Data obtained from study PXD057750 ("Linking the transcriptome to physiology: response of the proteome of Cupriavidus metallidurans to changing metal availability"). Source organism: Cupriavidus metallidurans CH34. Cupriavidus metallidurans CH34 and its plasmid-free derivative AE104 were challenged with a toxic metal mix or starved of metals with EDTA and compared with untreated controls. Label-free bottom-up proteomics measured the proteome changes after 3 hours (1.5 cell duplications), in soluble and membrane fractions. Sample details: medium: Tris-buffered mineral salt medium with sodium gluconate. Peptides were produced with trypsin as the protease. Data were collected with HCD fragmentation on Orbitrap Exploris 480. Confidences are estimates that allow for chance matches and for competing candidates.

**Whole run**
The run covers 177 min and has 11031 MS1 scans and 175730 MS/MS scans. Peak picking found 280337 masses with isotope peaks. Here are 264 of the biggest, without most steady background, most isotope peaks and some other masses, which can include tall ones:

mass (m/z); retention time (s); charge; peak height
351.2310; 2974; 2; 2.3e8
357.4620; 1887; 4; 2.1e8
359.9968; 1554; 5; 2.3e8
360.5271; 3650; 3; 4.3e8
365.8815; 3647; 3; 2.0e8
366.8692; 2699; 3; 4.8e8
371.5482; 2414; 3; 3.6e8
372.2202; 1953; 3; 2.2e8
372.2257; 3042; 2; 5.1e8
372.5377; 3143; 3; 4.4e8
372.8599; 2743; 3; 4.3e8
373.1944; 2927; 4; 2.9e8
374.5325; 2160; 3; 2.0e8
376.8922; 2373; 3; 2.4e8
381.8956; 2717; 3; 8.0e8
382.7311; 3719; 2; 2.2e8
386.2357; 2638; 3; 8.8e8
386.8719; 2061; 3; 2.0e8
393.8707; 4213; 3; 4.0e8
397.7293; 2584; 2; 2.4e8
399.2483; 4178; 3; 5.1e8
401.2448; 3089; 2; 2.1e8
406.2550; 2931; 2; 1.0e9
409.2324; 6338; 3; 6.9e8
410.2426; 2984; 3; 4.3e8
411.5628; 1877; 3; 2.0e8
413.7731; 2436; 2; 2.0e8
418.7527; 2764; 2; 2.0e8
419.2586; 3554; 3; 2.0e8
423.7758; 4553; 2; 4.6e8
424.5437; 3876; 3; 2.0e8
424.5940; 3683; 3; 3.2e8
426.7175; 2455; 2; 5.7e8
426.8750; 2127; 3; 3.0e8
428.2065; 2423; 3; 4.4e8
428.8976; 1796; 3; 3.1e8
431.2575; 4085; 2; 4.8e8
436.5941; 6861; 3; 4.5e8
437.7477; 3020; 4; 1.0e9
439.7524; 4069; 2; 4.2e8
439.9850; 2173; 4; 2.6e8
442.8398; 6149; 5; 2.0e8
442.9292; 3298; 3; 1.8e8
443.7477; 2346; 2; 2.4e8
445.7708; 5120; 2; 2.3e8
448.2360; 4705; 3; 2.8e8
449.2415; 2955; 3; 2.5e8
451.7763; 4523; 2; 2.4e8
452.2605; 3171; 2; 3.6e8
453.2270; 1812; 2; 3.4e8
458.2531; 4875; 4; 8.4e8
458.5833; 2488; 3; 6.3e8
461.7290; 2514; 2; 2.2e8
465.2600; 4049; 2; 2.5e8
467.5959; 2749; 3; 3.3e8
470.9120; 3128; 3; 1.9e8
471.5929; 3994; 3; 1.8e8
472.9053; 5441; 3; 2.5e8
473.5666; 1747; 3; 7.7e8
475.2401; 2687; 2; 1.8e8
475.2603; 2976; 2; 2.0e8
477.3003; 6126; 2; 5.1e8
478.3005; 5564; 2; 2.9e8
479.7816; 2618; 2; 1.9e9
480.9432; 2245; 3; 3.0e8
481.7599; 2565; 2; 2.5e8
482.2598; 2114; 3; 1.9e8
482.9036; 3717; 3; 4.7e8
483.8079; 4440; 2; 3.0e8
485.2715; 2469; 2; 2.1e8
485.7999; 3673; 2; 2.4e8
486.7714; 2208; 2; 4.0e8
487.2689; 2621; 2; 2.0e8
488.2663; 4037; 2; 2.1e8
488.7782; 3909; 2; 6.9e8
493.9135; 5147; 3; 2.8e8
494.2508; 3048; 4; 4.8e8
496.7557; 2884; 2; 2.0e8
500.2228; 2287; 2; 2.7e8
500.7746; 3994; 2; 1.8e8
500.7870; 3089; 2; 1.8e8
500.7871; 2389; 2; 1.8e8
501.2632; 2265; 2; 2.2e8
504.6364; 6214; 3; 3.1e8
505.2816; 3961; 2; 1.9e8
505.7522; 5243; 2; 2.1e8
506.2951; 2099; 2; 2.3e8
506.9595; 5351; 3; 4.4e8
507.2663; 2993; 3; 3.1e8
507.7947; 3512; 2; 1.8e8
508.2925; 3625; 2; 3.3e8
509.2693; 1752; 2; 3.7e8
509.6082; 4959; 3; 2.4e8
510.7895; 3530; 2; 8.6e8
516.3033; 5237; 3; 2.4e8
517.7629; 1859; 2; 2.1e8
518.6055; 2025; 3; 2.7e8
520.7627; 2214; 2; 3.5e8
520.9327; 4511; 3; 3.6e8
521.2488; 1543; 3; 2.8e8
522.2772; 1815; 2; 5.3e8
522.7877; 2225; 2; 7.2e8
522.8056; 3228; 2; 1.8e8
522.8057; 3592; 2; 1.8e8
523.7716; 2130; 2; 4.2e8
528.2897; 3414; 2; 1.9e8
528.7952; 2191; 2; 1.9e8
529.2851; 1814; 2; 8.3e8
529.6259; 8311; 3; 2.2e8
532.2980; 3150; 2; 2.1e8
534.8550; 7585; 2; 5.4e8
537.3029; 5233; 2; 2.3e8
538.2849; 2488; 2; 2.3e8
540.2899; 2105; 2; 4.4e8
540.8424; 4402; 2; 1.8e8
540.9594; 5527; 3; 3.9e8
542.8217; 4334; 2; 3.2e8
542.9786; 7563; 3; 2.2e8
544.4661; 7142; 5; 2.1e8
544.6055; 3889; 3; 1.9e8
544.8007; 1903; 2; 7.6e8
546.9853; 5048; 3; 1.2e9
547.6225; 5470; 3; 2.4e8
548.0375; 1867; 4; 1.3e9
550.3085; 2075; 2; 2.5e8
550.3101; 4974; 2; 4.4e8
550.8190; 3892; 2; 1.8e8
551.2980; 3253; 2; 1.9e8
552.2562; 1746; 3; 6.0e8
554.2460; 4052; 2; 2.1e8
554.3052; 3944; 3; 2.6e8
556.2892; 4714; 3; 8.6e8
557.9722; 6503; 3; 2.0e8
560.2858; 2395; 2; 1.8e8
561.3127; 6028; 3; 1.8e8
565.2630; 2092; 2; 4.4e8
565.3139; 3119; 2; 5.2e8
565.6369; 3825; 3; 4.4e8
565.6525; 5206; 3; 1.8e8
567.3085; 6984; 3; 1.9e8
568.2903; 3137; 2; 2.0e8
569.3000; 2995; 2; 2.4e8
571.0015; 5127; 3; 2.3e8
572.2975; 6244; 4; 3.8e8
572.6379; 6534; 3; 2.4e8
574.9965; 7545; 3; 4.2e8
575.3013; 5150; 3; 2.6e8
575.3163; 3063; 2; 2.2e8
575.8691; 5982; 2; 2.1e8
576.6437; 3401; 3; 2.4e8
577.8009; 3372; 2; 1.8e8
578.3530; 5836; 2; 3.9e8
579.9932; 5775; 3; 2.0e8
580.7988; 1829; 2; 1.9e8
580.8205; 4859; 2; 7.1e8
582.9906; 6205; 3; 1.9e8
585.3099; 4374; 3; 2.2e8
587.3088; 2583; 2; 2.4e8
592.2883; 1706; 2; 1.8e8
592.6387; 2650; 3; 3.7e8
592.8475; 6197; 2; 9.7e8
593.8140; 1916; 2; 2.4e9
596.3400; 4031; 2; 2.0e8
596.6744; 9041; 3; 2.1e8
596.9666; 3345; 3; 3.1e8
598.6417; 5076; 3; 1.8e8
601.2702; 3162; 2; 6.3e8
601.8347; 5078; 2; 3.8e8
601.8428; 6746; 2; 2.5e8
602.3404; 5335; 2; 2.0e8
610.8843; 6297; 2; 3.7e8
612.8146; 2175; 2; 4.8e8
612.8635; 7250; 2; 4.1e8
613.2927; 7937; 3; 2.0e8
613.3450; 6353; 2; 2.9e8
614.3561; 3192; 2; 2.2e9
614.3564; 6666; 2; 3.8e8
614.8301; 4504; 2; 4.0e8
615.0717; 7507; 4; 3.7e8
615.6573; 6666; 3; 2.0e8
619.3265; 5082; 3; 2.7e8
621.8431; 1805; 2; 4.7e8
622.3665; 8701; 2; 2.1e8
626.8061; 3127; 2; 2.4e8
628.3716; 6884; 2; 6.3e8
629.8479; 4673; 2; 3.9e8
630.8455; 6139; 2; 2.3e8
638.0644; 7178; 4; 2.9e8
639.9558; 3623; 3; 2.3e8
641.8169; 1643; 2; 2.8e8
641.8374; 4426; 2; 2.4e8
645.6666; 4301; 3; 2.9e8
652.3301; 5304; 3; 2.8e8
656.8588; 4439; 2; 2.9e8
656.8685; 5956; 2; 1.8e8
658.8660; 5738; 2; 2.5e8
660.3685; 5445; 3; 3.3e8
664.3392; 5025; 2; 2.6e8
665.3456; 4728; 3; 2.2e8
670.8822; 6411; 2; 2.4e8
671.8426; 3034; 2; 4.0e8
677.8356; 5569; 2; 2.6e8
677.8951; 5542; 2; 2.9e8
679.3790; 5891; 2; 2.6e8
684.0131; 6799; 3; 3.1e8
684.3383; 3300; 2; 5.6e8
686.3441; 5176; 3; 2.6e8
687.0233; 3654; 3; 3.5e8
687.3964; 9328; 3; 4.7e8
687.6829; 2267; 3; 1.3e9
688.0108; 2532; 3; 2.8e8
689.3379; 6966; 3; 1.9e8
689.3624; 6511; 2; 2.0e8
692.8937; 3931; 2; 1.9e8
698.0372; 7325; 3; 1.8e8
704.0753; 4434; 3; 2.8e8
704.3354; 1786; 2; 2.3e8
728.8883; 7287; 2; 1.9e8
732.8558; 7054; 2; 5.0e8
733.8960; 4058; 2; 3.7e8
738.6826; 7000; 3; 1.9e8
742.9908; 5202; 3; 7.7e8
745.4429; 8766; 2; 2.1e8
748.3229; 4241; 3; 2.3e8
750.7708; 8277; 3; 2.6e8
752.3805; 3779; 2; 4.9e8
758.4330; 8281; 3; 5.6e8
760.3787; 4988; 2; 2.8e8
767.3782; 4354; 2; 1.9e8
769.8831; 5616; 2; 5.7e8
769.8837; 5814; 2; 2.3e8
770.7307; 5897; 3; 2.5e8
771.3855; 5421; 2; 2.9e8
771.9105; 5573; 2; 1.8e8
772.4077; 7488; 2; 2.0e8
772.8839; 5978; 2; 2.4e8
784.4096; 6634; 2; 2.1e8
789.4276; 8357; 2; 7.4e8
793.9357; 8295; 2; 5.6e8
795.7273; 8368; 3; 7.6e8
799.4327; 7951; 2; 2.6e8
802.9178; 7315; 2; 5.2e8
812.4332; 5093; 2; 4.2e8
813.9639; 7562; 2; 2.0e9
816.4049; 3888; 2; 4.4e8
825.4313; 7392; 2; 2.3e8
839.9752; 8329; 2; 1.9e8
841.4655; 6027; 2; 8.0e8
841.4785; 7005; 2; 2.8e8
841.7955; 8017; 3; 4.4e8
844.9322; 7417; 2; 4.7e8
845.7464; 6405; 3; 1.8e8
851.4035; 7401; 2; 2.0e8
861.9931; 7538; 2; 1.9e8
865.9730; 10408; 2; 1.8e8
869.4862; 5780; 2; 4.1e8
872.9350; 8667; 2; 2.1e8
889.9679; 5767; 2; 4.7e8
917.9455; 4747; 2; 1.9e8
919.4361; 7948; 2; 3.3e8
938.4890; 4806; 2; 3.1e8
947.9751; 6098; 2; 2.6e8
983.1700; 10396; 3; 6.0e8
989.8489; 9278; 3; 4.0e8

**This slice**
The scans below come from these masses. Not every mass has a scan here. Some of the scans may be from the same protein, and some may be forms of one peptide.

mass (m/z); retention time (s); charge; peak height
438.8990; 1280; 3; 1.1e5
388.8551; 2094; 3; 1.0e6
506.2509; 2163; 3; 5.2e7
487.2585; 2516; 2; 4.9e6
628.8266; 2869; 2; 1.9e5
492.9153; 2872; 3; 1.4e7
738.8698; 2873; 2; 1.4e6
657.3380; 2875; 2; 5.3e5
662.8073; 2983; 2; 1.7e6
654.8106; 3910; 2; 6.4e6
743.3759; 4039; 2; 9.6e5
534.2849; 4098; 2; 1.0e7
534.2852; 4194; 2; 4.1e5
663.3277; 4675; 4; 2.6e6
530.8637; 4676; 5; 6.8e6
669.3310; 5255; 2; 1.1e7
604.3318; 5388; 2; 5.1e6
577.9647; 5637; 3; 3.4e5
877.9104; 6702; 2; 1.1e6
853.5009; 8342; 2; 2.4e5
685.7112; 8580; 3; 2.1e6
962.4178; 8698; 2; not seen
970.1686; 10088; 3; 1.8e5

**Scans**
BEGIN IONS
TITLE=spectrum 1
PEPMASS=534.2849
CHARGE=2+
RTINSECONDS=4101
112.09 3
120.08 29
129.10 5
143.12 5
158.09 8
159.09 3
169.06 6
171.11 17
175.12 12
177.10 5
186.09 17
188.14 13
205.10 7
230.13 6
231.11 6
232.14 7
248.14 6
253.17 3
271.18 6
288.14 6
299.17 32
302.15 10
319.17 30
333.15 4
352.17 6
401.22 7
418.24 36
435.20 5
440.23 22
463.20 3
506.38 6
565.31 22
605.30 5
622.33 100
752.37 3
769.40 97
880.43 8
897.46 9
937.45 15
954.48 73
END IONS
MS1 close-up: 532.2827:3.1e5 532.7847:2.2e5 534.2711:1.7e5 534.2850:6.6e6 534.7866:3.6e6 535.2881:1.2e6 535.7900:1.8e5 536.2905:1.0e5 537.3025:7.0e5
Interpreted peaks: 175.12: y1 +R; 232.14: y2 +G; 319.17: y3 +S; 418.24: y4 +V; 565.31: y5 +F; 622.33: y6 +G; 769.40: y7 +F; 897.46: y8 +Q; 954.48: y9 +G; 171.11: b2 +IG; 299.17: b3 +Q; 158.09: y1-17; 302.15: y3-17; 401.22: y4-17; 605.30: y6-17; 752.37: y7-17; 880.43: y8-17; 440.23: y8-18^2; 937.45: y9-17; 143.12: a2; 271.18: a3; 177.10: FG-28 internal; 186.09: GQ internal; 205.10: FG internal; 333.15: GQF internal; 352.17: FGF internal; 112.09: imm(R-17); 120.08: imm(F)
Possible identities:
1) IGQFGFVSGR (almost certain, 99%)

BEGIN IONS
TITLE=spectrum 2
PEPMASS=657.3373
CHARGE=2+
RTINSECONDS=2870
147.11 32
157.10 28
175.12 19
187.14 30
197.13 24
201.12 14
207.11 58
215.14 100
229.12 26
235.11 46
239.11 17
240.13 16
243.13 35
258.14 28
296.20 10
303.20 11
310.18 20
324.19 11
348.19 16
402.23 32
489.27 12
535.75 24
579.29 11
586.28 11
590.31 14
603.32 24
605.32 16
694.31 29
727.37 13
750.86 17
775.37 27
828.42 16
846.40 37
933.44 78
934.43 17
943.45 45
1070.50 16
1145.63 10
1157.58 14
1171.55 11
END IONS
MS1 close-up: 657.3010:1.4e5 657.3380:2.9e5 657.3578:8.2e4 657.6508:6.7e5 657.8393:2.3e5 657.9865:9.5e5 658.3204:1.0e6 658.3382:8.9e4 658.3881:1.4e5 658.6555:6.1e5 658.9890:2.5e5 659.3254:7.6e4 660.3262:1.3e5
Interpreted peaks: 147.11: y1 +K; 303.20: y3 +GV; 489.27: y5 +AD; 590.31: y6 +T; 727.37: y7 +H; 828.42: y8 +T; 943.45: y9 +D; 1157.58: y11 +TI; 579.29: y11^2; 157.10: b2 +GV; 258.14: b3 +T; 240.13: b3-18
Possible identities:
1) GVTIDTHTADGVK (almost certain, 99%)

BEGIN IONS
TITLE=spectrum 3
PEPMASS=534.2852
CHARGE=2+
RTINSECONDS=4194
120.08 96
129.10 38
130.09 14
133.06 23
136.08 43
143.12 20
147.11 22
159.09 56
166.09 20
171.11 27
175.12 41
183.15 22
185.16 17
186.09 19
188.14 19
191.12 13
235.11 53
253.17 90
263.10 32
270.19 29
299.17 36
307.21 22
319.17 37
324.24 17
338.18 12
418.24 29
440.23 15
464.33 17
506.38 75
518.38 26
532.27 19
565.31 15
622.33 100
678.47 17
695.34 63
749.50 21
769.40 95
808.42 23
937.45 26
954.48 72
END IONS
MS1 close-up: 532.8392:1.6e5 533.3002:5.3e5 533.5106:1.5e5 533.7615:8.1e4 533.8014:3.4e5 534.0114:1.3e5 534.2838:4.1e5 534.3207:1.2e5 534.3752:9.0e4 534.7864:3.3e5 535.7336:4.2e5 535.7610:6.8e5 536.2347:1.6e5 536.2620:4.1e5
Same precursor as scan 1, but 2 min later. The peaks in common include that scan's b3, y1, y3, y4, y5, y6, y7 and y9.
Interpreted peaks: 175.12: y1 +R; 319.17: y3 +SG; 418.24: y4 +V; 565.31: y5 +F; 622.33: y6 +G; 769.40: y7 +F; 954.48: y9 +GQ; 171.11: b2 +IG; 299.17: b3 +Q; 440.23: y8-18^2; 937.45: y9-17; 143.12: a2; 186.09: GQ internal; 120.08: imm(F)
Possible identities:
1) IGQFGFVSGR (almost certain, 99%)

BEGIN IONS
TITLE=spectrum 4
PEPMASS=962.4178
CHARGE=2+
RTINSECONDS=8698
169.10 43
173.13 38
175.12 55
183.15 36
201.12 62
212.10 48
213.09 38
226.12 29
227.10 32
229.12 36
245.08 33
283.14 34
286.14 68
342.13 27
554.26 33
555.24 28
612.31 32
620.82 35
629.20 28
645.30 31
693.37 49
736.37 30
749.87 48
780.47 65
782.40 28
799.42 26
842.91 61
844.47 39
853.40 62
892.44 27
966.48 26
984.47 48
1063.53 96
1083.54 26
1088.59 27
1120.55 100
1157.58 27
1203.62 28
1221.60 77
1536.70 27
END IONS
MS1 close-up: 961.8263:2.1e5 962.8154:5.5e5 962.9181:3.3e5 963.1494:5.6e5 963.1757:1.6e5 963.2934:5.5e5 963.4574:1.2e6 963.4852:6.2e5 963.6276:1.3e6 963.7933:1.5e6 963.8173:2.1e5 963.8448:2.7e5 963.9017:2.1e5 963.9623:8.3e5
Interpreted peaks: no ion series assigned
Possible identities: none found

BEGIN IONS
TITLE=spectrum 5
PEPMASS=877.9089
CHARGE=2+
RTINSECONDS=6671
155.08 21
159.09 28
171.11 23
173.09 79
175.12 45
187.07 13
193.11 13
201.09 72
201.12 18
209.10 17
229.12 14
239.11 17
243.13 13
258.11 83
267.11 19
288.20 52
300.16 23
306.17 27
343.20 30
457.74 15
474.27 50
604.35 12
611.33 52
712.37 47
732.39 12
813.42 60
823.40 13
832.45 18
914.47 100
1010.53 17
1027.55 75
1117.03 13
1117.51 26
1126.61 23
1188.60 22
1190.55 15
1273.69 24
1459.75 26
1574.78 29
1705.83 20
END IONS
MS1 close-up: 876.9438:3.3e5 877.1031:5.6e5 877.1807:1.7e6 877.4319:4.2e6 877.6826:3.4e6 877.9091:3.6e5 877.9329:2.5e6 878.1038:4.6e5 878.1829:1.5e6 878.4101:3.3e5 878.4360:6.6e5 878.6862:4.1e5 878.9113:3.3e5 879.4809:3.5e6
Interpreted peaks: no ion series assigned
Possible identities: no reliable match
A peptide near this m/z would explain some peaks: AEGIEVLEHTQASQVAHMDGEFVLTTTHGELR/4 at m/z 877.18, with 175.12: y1; 201.09: b2; 258.11: b3; 288.20: y2; 474.27: y4; 611.33: y5; 712.37: y6; 813.42: y7; 914.47: y8; 1027.55: y9; 1126.61: y10; 1273.69: y11; 1459.75: y13; 1574.78: y14; 1705.83: y15

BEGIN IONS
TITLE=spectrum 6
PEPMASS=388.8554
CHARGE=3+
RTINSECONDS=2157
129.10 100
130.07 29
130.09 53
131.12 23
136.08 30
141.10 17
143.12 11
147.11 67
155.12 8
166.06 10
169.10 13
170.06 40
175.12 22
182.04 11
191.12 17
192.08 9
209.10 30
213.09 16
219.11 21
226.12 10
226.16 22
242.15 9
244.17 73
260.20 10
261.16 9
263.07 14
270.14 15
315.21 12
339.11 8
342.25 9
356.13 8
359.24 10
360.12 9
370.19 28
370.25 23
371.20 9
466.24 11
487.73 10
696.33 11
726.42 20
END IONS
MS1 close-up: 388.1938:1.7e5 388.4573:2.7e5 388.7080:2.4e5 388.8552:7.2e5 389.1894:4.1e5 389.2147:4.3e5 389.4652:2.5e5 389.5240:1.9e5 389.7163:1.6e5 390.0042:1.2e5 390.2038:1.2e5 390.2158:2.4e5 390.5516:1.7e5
Interpreted peaks: no ion series assigned
Possible identities: unassigned

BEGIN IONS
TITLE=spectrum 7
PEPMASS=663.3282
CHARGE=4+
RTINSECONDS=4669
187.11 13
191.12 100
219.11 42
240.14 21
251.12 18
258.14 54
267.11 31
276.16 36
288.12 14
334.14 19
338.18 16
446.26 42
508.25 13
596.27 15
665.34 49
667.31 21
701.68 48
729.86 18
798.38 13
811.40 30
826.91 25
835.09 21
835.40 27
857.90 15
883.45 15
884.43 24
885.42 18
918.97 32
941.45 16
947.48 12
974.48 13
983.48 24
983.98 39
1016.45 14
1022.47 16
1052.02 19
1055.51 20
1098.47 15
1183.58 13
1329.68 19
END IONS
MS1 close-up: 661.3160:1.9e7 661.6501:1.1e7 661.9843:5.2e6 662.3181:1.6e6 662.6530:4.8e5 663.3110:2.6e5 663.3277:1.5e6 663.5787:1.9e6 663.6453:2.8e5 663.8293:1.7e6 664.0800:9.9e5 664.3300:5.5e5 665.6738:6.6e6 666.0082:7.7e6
Interpreted peaks: 276.16: y2 +EK; 446.26: y4 +GI; 947.48: y9; 1329.68: y12 +PER; 665.34: y12^2; 729.86: y13^2 +E; 826.91: y15^2 +GH; 883.45: y16^2 +L; 918.97: y17^2 +A; 983.48: y18^2 +E; 1052.02: y19^2 +H; 701.68: y19^3; 811.40: y22^3 +DTI; 835.09: y23^3 +A; 219.11: b2 +FA; 334.14: b3 +D; 885.42: b8; 1055.51: b10 +LG; 835.40: b23^3; 258.14: y2-18; 974.48: y18-18^2; 191.12: a2; 240.14: PAA internal; 267.11: HE internal; 288.12: ADT internal; 983.98: y18^2 isotope
Possible identities:
1) FADTIHEALGHEPERPAAFDGIEK (almost certain, 99%)

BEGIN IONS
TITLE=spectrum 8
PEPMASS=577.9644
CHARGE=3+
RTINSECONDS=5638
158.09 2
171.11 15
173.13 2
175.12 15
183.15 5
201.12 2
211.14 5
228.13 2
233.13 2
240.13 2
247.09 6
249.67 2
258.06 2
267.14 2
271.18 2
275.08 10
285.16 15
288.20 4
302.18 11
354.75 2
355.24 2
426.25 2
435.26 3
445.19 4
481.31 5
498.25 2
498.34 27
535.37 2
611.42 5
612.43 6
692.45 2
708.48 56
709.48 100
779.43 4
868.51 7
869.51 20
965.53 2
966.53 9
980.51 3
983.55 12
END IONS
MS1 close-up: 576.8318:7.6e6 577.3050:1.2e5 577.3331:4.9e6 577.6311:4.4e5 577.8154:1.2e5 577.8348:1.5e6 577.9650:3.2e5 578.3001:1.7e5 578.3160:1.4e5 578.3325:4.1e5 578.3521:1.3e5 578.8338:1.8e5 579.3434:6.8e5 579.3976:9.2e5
Interpreted peaks: 175.12: y1 +R; 288.20: y2 +I; 779.43: y6; 980.51: y8 +SN; 201.12: b2 +VT; 158.09: y1-17; 271.18: y2-17; 173.13: a2
Possible identities:
1) VTFAGFQSNPHAWIR via the M+1 peak (more likely than not, 75%)
2) something else (less likely, 25%)

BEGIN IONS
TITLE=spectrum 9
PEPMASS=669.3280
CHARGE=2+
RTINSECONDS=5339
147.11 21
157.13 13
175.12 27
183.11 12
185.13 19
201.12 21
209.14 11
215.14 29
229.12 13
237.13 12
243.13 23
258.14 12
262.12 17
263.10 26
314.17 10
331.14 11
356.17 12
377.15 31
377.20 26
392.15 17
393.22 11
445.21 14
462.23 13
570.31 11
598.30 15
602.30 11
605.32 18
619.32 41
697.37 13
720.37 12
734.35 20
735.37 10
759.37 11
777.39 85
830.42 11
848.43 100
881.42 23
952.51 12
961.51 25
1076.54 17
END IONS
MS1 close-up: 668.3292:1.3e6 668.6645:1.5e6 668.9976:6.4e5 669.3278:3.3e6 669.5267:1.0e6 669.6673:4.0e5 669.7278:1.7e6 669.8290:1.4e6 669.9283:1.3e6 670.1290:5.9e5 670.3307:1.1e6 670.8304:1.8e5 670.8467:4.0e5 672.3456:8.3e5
Interpreted peaks: 175.12: y1 +R; 393.22: y3 +FA; 619.32: y5 +PE; 720.37: y6 +T; 777.39: y7 +G; 848.43: y8 +A; 961.51: y9 +L; 1076.54: y10 +D; 262.12: b3 +GGF; 377.15: b4 +D; 602.30: y5-17; 759.37: y7-18; 830.42: y8-18; 157.13: LA-28 internal; 185.13: LA internal; 201.12: DL-28 internal; 229.12: DL internal; 263.10: FD internal; 445.21: PEFA internal
Possible identities:
1) GGFDLAGTPEFAR (almost certain, 99%)
Looks chimeric with: LEAFHVVGVKPGFNNHEENGQSAFEDITEK/5 at m/z 669.33, with 147.11: y1; 243.13: b2; 314.17: b3; 377.20: y3; 598.30: b5; 605.32: y5; 697.37: b6; 734.35: y6; 881.42: y7

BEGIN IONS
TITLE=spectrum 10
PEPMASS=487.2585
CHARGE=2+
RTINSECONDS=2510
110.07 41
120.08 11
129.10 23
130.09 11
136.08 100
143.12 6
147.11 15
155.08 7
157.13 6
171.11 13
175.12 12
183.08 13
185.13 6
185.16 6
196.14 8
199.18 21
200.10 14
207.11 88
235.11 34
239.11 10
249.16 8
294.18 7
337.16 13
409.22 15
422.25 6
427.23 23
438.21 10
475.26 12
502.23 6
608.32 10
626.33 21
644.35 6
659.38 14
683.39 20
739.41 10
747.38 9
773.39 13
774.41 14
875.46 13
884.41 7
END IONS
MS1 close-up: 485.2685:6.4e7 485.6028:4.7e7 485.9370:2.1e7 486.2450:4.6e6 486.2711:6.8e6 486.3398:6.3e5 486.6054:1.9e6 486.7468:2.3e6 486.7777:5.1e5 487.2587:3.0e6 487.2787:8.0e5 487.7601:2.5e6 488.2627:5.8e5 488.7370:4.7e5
Interpreted peaks: 427.23: y4; 626.33: y6 +AQ; 739.41: y7 +I; 235.11: b2 +AY; 171.11: y2-18; 409.22: y4-18; 608.32: y6-18; 207.11: a2; 157.13: IA-28 internal; 185.13: IA internal; 200.10: AQ internal; 239.11: HT internal; 337.16: AQH internal; 438.21: AQHT internal; 110.07: imm(H); 136.08: imm(Y)
Possible identities:
1) AYIAQHTGL (more likely than not, 65%)
2) something else (less likely, 35%)

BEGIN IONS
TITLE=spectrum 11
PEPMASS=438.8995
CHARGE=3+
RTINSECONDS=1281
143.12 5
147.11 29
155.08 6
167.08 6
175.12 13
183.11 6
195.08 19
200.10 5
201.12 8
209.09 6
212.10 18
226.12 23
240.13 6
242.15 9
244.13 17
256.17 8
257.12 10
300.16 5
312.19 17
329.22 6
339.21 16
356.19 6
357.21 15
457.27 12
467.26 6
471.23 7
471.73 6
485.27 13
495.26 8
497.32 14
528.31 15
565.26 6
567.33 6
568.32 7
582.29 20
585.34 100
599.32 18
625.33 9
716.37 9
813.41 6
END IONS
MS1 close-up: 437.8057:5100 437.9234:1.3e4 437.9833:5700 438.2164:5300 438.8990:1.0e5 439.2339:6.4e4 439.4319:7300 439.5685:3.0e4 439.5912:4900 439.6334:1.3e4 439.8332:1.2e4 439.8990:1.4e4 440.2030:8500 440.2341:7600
Interpreted peaks: no ion series assigned
Possible identities: unassigned

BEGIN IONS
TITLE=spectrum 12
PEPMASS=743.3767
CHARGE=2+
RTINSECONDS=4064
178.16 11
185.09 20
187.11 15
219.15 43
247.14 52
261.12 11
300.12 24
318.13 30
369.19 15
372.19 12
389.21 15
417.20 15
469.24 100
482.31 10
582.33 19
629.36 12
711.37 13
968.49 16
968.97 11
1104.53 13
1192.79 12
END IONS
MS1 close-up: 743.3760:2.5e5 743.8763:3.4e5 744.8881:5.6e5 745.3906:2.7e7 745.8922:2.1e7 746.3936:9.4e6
Interpreted peaks: no ion series assigned
Possible identities: not identified

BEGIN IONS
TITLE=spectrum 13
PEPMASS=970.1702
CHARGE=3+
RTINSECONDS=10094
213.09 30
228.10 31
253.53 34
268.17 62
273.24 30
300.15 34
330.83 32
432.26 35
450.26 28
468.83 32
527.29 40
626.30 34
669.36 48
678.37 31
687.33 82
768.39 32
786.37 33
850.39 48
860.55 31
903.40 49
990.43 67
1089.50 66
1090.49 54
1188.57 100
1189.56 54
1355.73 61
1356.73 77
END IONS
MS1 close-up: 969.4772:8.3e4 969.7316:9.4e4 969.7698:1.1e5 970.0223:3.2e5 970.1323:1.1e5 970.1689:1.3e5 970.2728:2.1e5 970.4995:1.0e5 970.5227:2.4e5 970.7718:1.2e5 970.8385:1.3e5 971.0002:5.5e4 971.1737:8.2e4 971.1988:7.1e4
Interpreted peaks: 527.29: y5; 687.33: y6 +C(+57.02); 903.40: y8 +TD; 990.43: y9 +S; 1089.50: y10 +V; 1188.57: y11 +V; 268.17: GLP internal; 300.15: EGL internal
Possible identities:
1) MEGLPNVLLEGLAVGQVVVSTDC(+57.02)PTGPR (about even, 60%)
2) something else (about even, 40%)

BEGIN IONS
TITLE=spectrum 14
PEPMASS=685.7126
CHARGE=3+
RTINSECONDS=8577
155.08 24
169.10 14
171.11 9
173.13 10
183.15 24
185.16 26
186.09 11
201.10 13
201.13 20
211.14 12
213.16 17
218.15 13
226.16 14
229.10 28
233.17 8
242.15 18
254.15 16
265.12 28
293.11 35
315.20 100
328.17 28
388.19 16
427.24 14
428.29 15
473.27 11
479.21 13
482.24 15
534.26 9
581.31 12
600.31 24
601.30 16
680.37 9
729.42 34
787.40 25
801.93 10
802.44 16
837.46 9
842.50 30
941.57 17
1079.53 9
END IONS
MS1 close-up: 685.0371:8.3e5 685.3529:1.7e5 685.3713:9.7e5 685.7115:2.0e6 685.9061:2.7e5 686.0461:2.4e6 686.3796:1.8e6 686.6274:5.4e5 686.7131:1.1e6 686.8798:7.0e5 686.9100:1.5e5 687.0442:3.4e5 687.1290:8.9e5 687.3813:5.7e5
Interpreted peaks: 218.15: y2 +AK; 315.20: y3 +P; 729.42: y7; 842.50: y8 +L; 941.57: y9 +V; 293.11: b2 +EY; 534.26: b4 +LQ; 787.40: b7 +PGV; 201.13: y2-17; 388.19: b3-18; 265.12: a2; 155.08: PG internal; 169.10: PA internal; 183.15: LP-28 internal; 185.16: VL-28 internal; 211.14: LP internal; 213.16: VL internal; 229.10: PM internal; 242.15: LQ internal; 254.15: PGV internal; 328.17: VPM internal; 427.24: VPMV internal; 482.24: PGVPM internal; 581.31: PGVPMV internal
Possible identities:
1) EYLQPGVPMVVLETALPAK (almost certain, 99%)

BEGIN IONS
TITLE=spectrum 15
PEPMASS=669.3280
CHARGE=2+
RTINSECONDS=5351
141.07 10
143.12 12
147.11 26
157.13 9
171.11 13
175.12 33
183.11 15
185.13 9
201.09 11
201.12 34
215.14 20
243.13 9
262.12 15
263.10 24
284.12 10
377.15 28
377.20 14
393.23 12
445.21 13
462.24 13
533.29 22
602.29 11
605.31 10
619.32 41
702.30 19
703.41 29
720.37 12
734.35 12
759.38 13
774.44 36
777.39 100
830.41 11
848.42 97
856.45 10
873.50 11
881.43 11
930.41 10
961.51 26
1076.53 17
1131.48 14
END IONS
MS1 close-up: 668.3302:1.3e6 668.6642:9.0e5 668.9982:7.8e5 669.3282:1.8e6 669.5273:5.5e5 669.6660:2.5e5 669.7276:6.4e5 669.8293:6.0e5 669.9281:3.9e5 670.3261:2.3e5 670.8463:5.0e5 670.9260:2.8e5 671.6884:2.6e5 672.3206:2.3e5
Same precursor as scan 9 and at about the same time. The peaks in common include that scan's y1, y3, y5, y6, y7, y8, y9 and y10.
Interpreted peaks: 175.12: y1 +R; 393.23: y3 +FA; 619.32: y5 +PE; 720.37: y6 +T; 777.39: y7 +G; 848.42: y8 +A; 961.51: y9 +L; 1076.53: y10 +D; 262.12: b3 +GGF; 377.15: b4 +D; 602.29: y5-17; 759.38: y7-18; 830.41: y8-18; 157.13: LA-28 internal; 185.13: LA internal; 263.10: FD internal; 445.21: PEFA internal
Possible identities:
1) GGFDLAGTPEFAR (almost certain, 99%)
Looks chimeric with: GKGEDASGPMAEVAGIGDTLK/3 at m/z 668.33, with 147.11: y1; 533.29: y5; 702.30: b8; 774.44: y8; 873.50: y9

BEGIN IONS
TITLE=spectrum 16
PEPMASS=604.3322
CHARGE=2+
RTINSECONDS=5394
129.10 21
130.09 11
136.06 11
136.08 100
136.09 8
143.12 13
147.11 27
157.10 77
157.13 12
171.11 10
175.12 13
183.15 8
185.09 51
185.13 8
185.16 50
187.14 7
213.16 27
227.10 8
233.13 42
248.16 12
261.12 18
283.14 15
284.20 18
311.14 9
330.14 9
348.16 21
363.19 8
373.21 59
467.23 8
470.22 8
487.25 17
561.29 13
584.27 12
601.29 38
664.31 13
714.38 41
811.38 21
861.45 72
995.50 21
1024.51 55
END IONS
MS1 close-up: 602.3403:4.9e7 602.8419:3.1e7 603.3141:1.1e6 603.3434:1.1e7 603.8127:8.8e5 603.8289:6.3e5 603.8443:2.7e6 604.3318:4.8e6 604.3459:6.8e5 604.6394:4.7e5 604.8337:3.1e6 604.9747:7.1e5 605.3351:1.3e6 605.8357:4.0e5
Interpreted peaks: 147.11: y1 +K; 248.16: y2 +T; 363.19: y3 +D; 664.31: y6 +SDV; 811.38: y7 +F; 995.50: y9 +AL; 213.16: b2 +LV; 284.20: b3 +A; 129.10: y1-18; 130.09: y1-17; 185.16: a2
Possible identities:
1) LVALFSDVDTK (almost certain, 99%)

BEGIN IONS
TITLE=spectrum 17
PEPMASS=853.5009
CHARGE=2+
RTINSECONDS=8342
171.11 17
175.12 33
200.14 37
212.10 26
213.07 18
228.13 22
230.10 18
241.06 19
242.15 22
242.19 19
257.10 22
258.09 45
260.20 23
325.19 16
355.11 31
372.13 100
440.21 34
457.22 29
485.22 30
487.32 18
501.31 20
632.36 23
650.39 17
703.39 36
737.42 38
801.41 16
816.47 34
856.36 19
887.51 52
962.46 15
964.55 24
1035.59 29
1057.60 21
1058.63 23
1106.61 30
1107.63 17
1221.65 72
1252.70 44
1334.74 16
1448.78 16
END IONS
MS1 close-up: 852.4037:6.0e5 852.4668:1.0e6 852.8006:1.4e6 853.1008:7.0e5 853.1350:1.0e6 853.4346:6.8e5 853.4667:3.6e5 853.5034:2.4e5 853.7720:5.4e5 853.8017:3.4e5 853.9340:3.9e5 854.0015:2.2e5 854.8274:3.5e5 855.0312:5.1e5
Interpreted peaks: 175.12: y1 +R; 501.31: y5; 1252.70: y13; 242.15: b3 +AGL; 964.55: b11; 1334.74: y14-17
Possible identities:
1) AGLLVPVGDAAQLAAAIR (more likely than not, 70%)
2) something else (less likely, 30%)

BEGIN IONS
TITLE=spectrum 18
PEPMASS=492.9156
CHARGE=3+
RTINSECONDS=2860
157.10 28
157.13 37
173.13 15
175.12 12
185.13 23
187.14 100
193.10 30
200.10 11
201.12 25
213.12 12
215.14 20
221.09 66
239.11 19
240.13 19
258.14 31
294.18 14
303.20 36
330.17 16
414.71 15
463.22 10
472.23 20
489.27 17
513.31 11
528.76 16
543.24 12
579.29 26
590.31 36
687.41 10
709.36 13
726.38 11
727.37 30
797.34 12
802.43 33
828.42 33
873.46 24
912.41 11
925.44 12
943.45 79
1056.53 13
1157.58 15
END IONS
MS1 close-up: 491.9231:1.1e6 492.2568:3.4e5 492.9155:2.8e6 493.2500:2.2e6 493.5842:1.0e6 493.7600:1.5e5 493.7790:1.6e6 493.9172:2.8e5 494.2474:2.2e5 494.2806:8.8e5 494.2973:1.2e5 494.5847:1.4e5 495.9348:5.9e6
Against scan 2, the neutral mass is about 163.06 Da heavier. The peaks in common include scan 2's y3, y5, y6, y7, y8, y9, y11 and y11^2.
Interpreted peaks: 303.20: y3 +GVK; 489.27: y5 +AD; 590.31: y6 +T; 727.37: y7 +H; 828.42: y8 +T; 414.71: y8^2; 943.45: y9 +D; 472.23: y9^2; 1056.53: y10 +I; 528.76: y10^2; 1157.58: y11 +T; 579.29: y11^2; 221.09: b2 +YG; 709.36: y7-18; 925.44: y9-18; 463.22: y9-18^2; 193.10: a2; 157.10: GV internal; 173.13: VT-28 internal; 187.14: TI-28 internal; 201.12: VT internal; 215.14: TI internal; 239.11: TH internal; 240.13: GVT-18 internal; 258.14: GVT internal; 330.17: TID internal
Possible identities:
1) YGVTIDTHTADGVK (almost certain, 99%)

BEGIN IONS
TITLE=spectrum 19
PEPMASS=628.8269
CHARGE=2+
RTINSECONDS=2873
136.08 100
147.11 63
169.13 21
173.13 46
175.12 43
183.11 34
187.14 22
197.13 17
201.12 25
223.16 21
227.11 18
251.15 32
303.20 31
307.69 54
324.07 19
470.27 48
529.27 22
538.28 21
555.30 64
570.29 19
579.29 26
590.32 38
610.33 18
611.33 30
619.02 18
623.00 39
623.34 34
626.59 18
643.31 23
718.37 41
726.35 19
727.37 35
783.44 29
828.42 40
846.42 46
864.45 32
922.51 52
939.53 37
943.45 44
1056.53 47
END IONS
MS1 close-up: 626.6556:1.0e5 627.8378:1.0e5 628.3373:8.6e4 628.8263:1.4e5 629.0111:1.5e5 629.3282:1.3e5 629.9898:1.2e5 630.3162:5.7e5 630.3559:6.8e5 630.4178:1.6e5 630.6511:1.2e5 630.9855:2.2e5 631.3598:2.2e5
Relative to scan 2, this peptide measures about 57.02 Da lighter. Recurring here: scan 2's y1, y3, y6, y7, y8, y9 and y11^2. Moved by the same mass: scan 2's b3 to 201.12 (b2 here).
Interpreted peaks: 147.11: y1 +K; 303.20: y3 +GV; 590.32: y6 +TAD; 727.37: y7 +H; 828.42: y8 +T; 943.45: y9 +D; 1056.53: y10 +I; 579.29: y11^2 +T; 201.12: b2 +VT; 570.29: y11-18^2; 183.11: b2-18; 173.13: a2
Possible identities:
1) VTIDTHTADGVK (almost certain, 99%)

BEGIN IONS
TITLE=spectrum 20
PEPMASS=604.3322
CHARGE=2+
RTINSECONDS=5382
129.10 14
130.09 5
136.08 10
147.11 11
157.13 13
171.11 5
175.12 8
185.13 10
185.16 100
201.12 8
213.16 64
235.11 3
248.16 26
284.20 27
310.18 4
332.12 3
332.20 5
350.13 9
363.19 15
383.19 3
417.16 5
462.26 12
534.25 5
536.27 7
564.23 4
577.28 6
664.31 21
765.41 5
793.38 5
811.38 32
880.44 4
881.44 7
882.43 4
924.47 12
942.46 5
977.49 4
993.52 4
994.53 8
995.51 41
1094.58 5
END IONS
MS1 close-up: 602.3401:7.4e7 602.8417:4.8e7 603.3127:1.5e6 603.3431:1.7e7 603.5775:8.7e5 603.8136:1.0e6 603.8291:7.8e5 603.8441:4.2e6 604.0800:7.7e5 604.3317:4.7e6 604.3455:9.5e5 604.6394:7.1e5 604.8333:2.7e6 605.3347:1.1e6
The same precursor as scan 16 and at about the same time. The peaks in common include scan 16's b2, b3, y1, y2, y3, y6, y7 and y9.
Interpreted peaks: 147.11: y1 +K; 248.16: y2 +T; 363.19: y3 +D; 462.26: y4 +V; 577.28: y5 +D; 664.31: y6 +S; 811.38: y7 +F; 924.47: y8 +L; 995.51: y9 +A; 1094.58: y10 +V; 213.16: b2 +LV; 284.20: b3 +A; 129.10: y1-18; 130.09: y1-17; 793.38: y7-18; 977.49: y9-18; 185.16: a2; 157.13: AL-28 internal; 171.11: VA internal; 185.13: AL internal; 235.11: FS internal; 332.12: FSD-18 internal; 332.20: ALF internal; 350.13: FSD internal; 417.16: SDVD internal
Possible identities:
1) LVALFSDVDTK (almost certain, 99%)

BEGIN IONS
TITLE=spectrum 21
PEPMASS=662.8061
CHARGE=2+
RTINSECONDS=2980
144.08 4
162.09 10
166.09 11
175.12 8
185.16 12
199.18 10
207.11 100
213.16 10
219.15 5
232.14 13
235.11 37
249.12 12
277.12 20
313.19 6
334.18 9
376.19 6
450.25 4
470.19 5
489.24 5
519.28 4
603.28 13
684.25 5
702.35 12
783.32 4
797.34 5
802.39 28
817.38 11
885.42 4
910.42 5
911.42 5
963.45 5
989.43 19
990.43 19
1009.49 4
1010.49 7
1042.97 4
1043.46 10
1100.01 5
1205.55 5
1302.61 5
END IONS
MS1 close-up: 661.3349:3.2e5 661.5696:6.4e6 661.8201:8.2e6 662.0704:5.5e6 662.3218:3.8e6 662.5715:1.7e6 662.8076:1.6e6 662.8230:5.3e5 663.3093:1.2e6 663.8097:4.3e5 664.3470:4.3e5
Interpreted peaks: 519.28: y5; 802.39: y8 +PAD; 277.12: b2 +FE; 376.19: b3 +V; 249.12: a2
Possible identities:
1) FEVM(+15.99)PADADSVK (highly likely, 90%)
Looks chimeric with: SFVLIC(+57.02)HDRDVPSKGDDVNQEGR/4 at m/z 661.57, with 175.12: y1; 232.14: y2; 235.11: b2; 334.18: b3; 489.24: y4; 603.28: y5; 702.35: y6; 817.38: y7; 989.43: y9

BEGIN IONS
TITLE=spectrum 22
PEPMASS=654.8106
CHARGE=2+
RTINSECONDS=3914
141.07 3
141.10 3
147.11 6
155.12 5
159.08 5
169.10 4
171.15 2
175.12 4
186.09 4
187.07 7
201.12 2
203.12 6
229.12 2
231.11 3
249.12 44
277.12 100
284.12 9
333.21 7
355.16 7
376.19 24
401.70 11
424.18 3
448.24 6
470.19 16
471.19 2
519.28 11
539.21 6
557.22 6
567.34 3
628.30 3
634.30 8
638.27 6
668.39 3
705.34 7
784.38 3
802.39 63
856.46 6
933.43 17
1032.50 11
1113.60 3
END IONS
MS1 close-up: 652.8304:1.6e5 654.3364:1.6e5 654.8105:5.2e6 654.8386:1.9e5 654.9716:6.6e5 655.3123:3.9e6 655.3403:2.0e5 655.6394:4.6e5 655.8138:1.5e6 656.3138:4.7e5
Against scan 21, the neutral mass is about 15.99 Da lighter. The peaks in common include scan 21's b2, b3, y5 and y8.
Interpreted peaks: 147.11: y1 +K; 333.21: y3 +SV; 448.24: y4 +D; 519.28: y5 +A; 634.30: y6 +D; 705.34: y7 +A; 802.39: y8 +P; 401.70: y8^2; 933.43: y9 +M; 1032.50: y10 +V; 277.12: b2 +FE; 376.19: b3 +V; 784.38: y8-18; 249.12: a2; 141.10: PA-28 internal; 159.08: AD-28 internal; 169.10: PA internal; 187.07: AD internal; 201.12: EV-28 internal; 203.12: VM-28 internal; 229.12: EV internal; 231.11: VM internal; 284.12: PAD internal; 355.16: PADA internal; 470.19: PADAD internal; 557.22: PADADS internal
Possible identities:
1) FEVMPADADSVK (almost certain, 99%)

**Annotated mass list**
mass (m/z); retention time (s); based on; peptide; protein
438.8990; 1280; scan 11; unlabelled; -
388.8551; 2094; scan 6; unlabelled; -
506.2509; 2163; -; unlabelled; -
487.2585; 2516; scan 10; AYIAQHTGL (uncertain); thrC, if the peptide is right
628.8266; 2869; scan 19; VTIDTHTADGVK; thrC
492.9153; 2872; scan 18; YGVTIDTHTADGVK; thrC
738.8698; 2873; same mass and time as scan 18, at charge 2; YGVTIDTHTADGVK; thrC
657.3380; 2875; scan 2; GVTIDTHTADGVK; thrC
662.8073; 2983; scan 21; FEVM(+15.99)PADADSVK; thrC
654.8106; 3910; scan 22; FEVMPADADSVK; thrC
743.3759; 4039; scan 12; unlabelled; -
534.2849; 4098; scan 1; IGQFGFVSGR; thrC
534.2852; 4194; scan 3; IGQFGFVSGR; thrC
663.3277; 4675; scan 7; FADTIHEALGHEPERPAAFDGIEK; thrC
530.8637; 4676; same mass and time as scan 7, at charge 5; FADTIHEALGHEPERPAAFDGIEK; thrC
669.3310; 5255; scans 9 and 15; GGFDLAGTPEFAR; thrC
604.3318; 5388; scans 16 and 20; LVALFSDVDTK; thrC
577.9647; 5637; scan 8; VTFAGFQSNPHAWIR via the M+1 peak (uncertain); Glycosyl transferase (LPS biosynthesis-related) (Q1LQD5), if the peptide is right
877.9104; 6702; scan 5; unlabelled; -
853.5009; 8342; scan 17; AGLLVPVGDAAQLAAAIR (uncertain); Glycosyl transferase (LPS biosynthesis-related) (Q1LQD5), if the peptide is right
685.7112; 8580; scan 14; EYLQPGVPMVVLETALPAK; thrC
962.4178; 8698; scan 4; unlabelled; -
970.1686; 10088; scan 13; MEGLPNVLLEGLAVGQVVVSTDC(+57.02)PTGPR (uncertain); Glycosyl transferase (LPS biosynthesis-related) (Q1LQD5), if the peptide is right

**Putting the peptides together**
- Scans 1, 2, 3, 7, 9, 14, 15, 16, 18, 19, 20, 21 and 22: 9 peptides of Threonine synthase (thrC, Q1LLY2). These scans cover residues 347-380, 397-410, 414-456 and 461-472 of its 481 residues. Scan 10 may belong here too.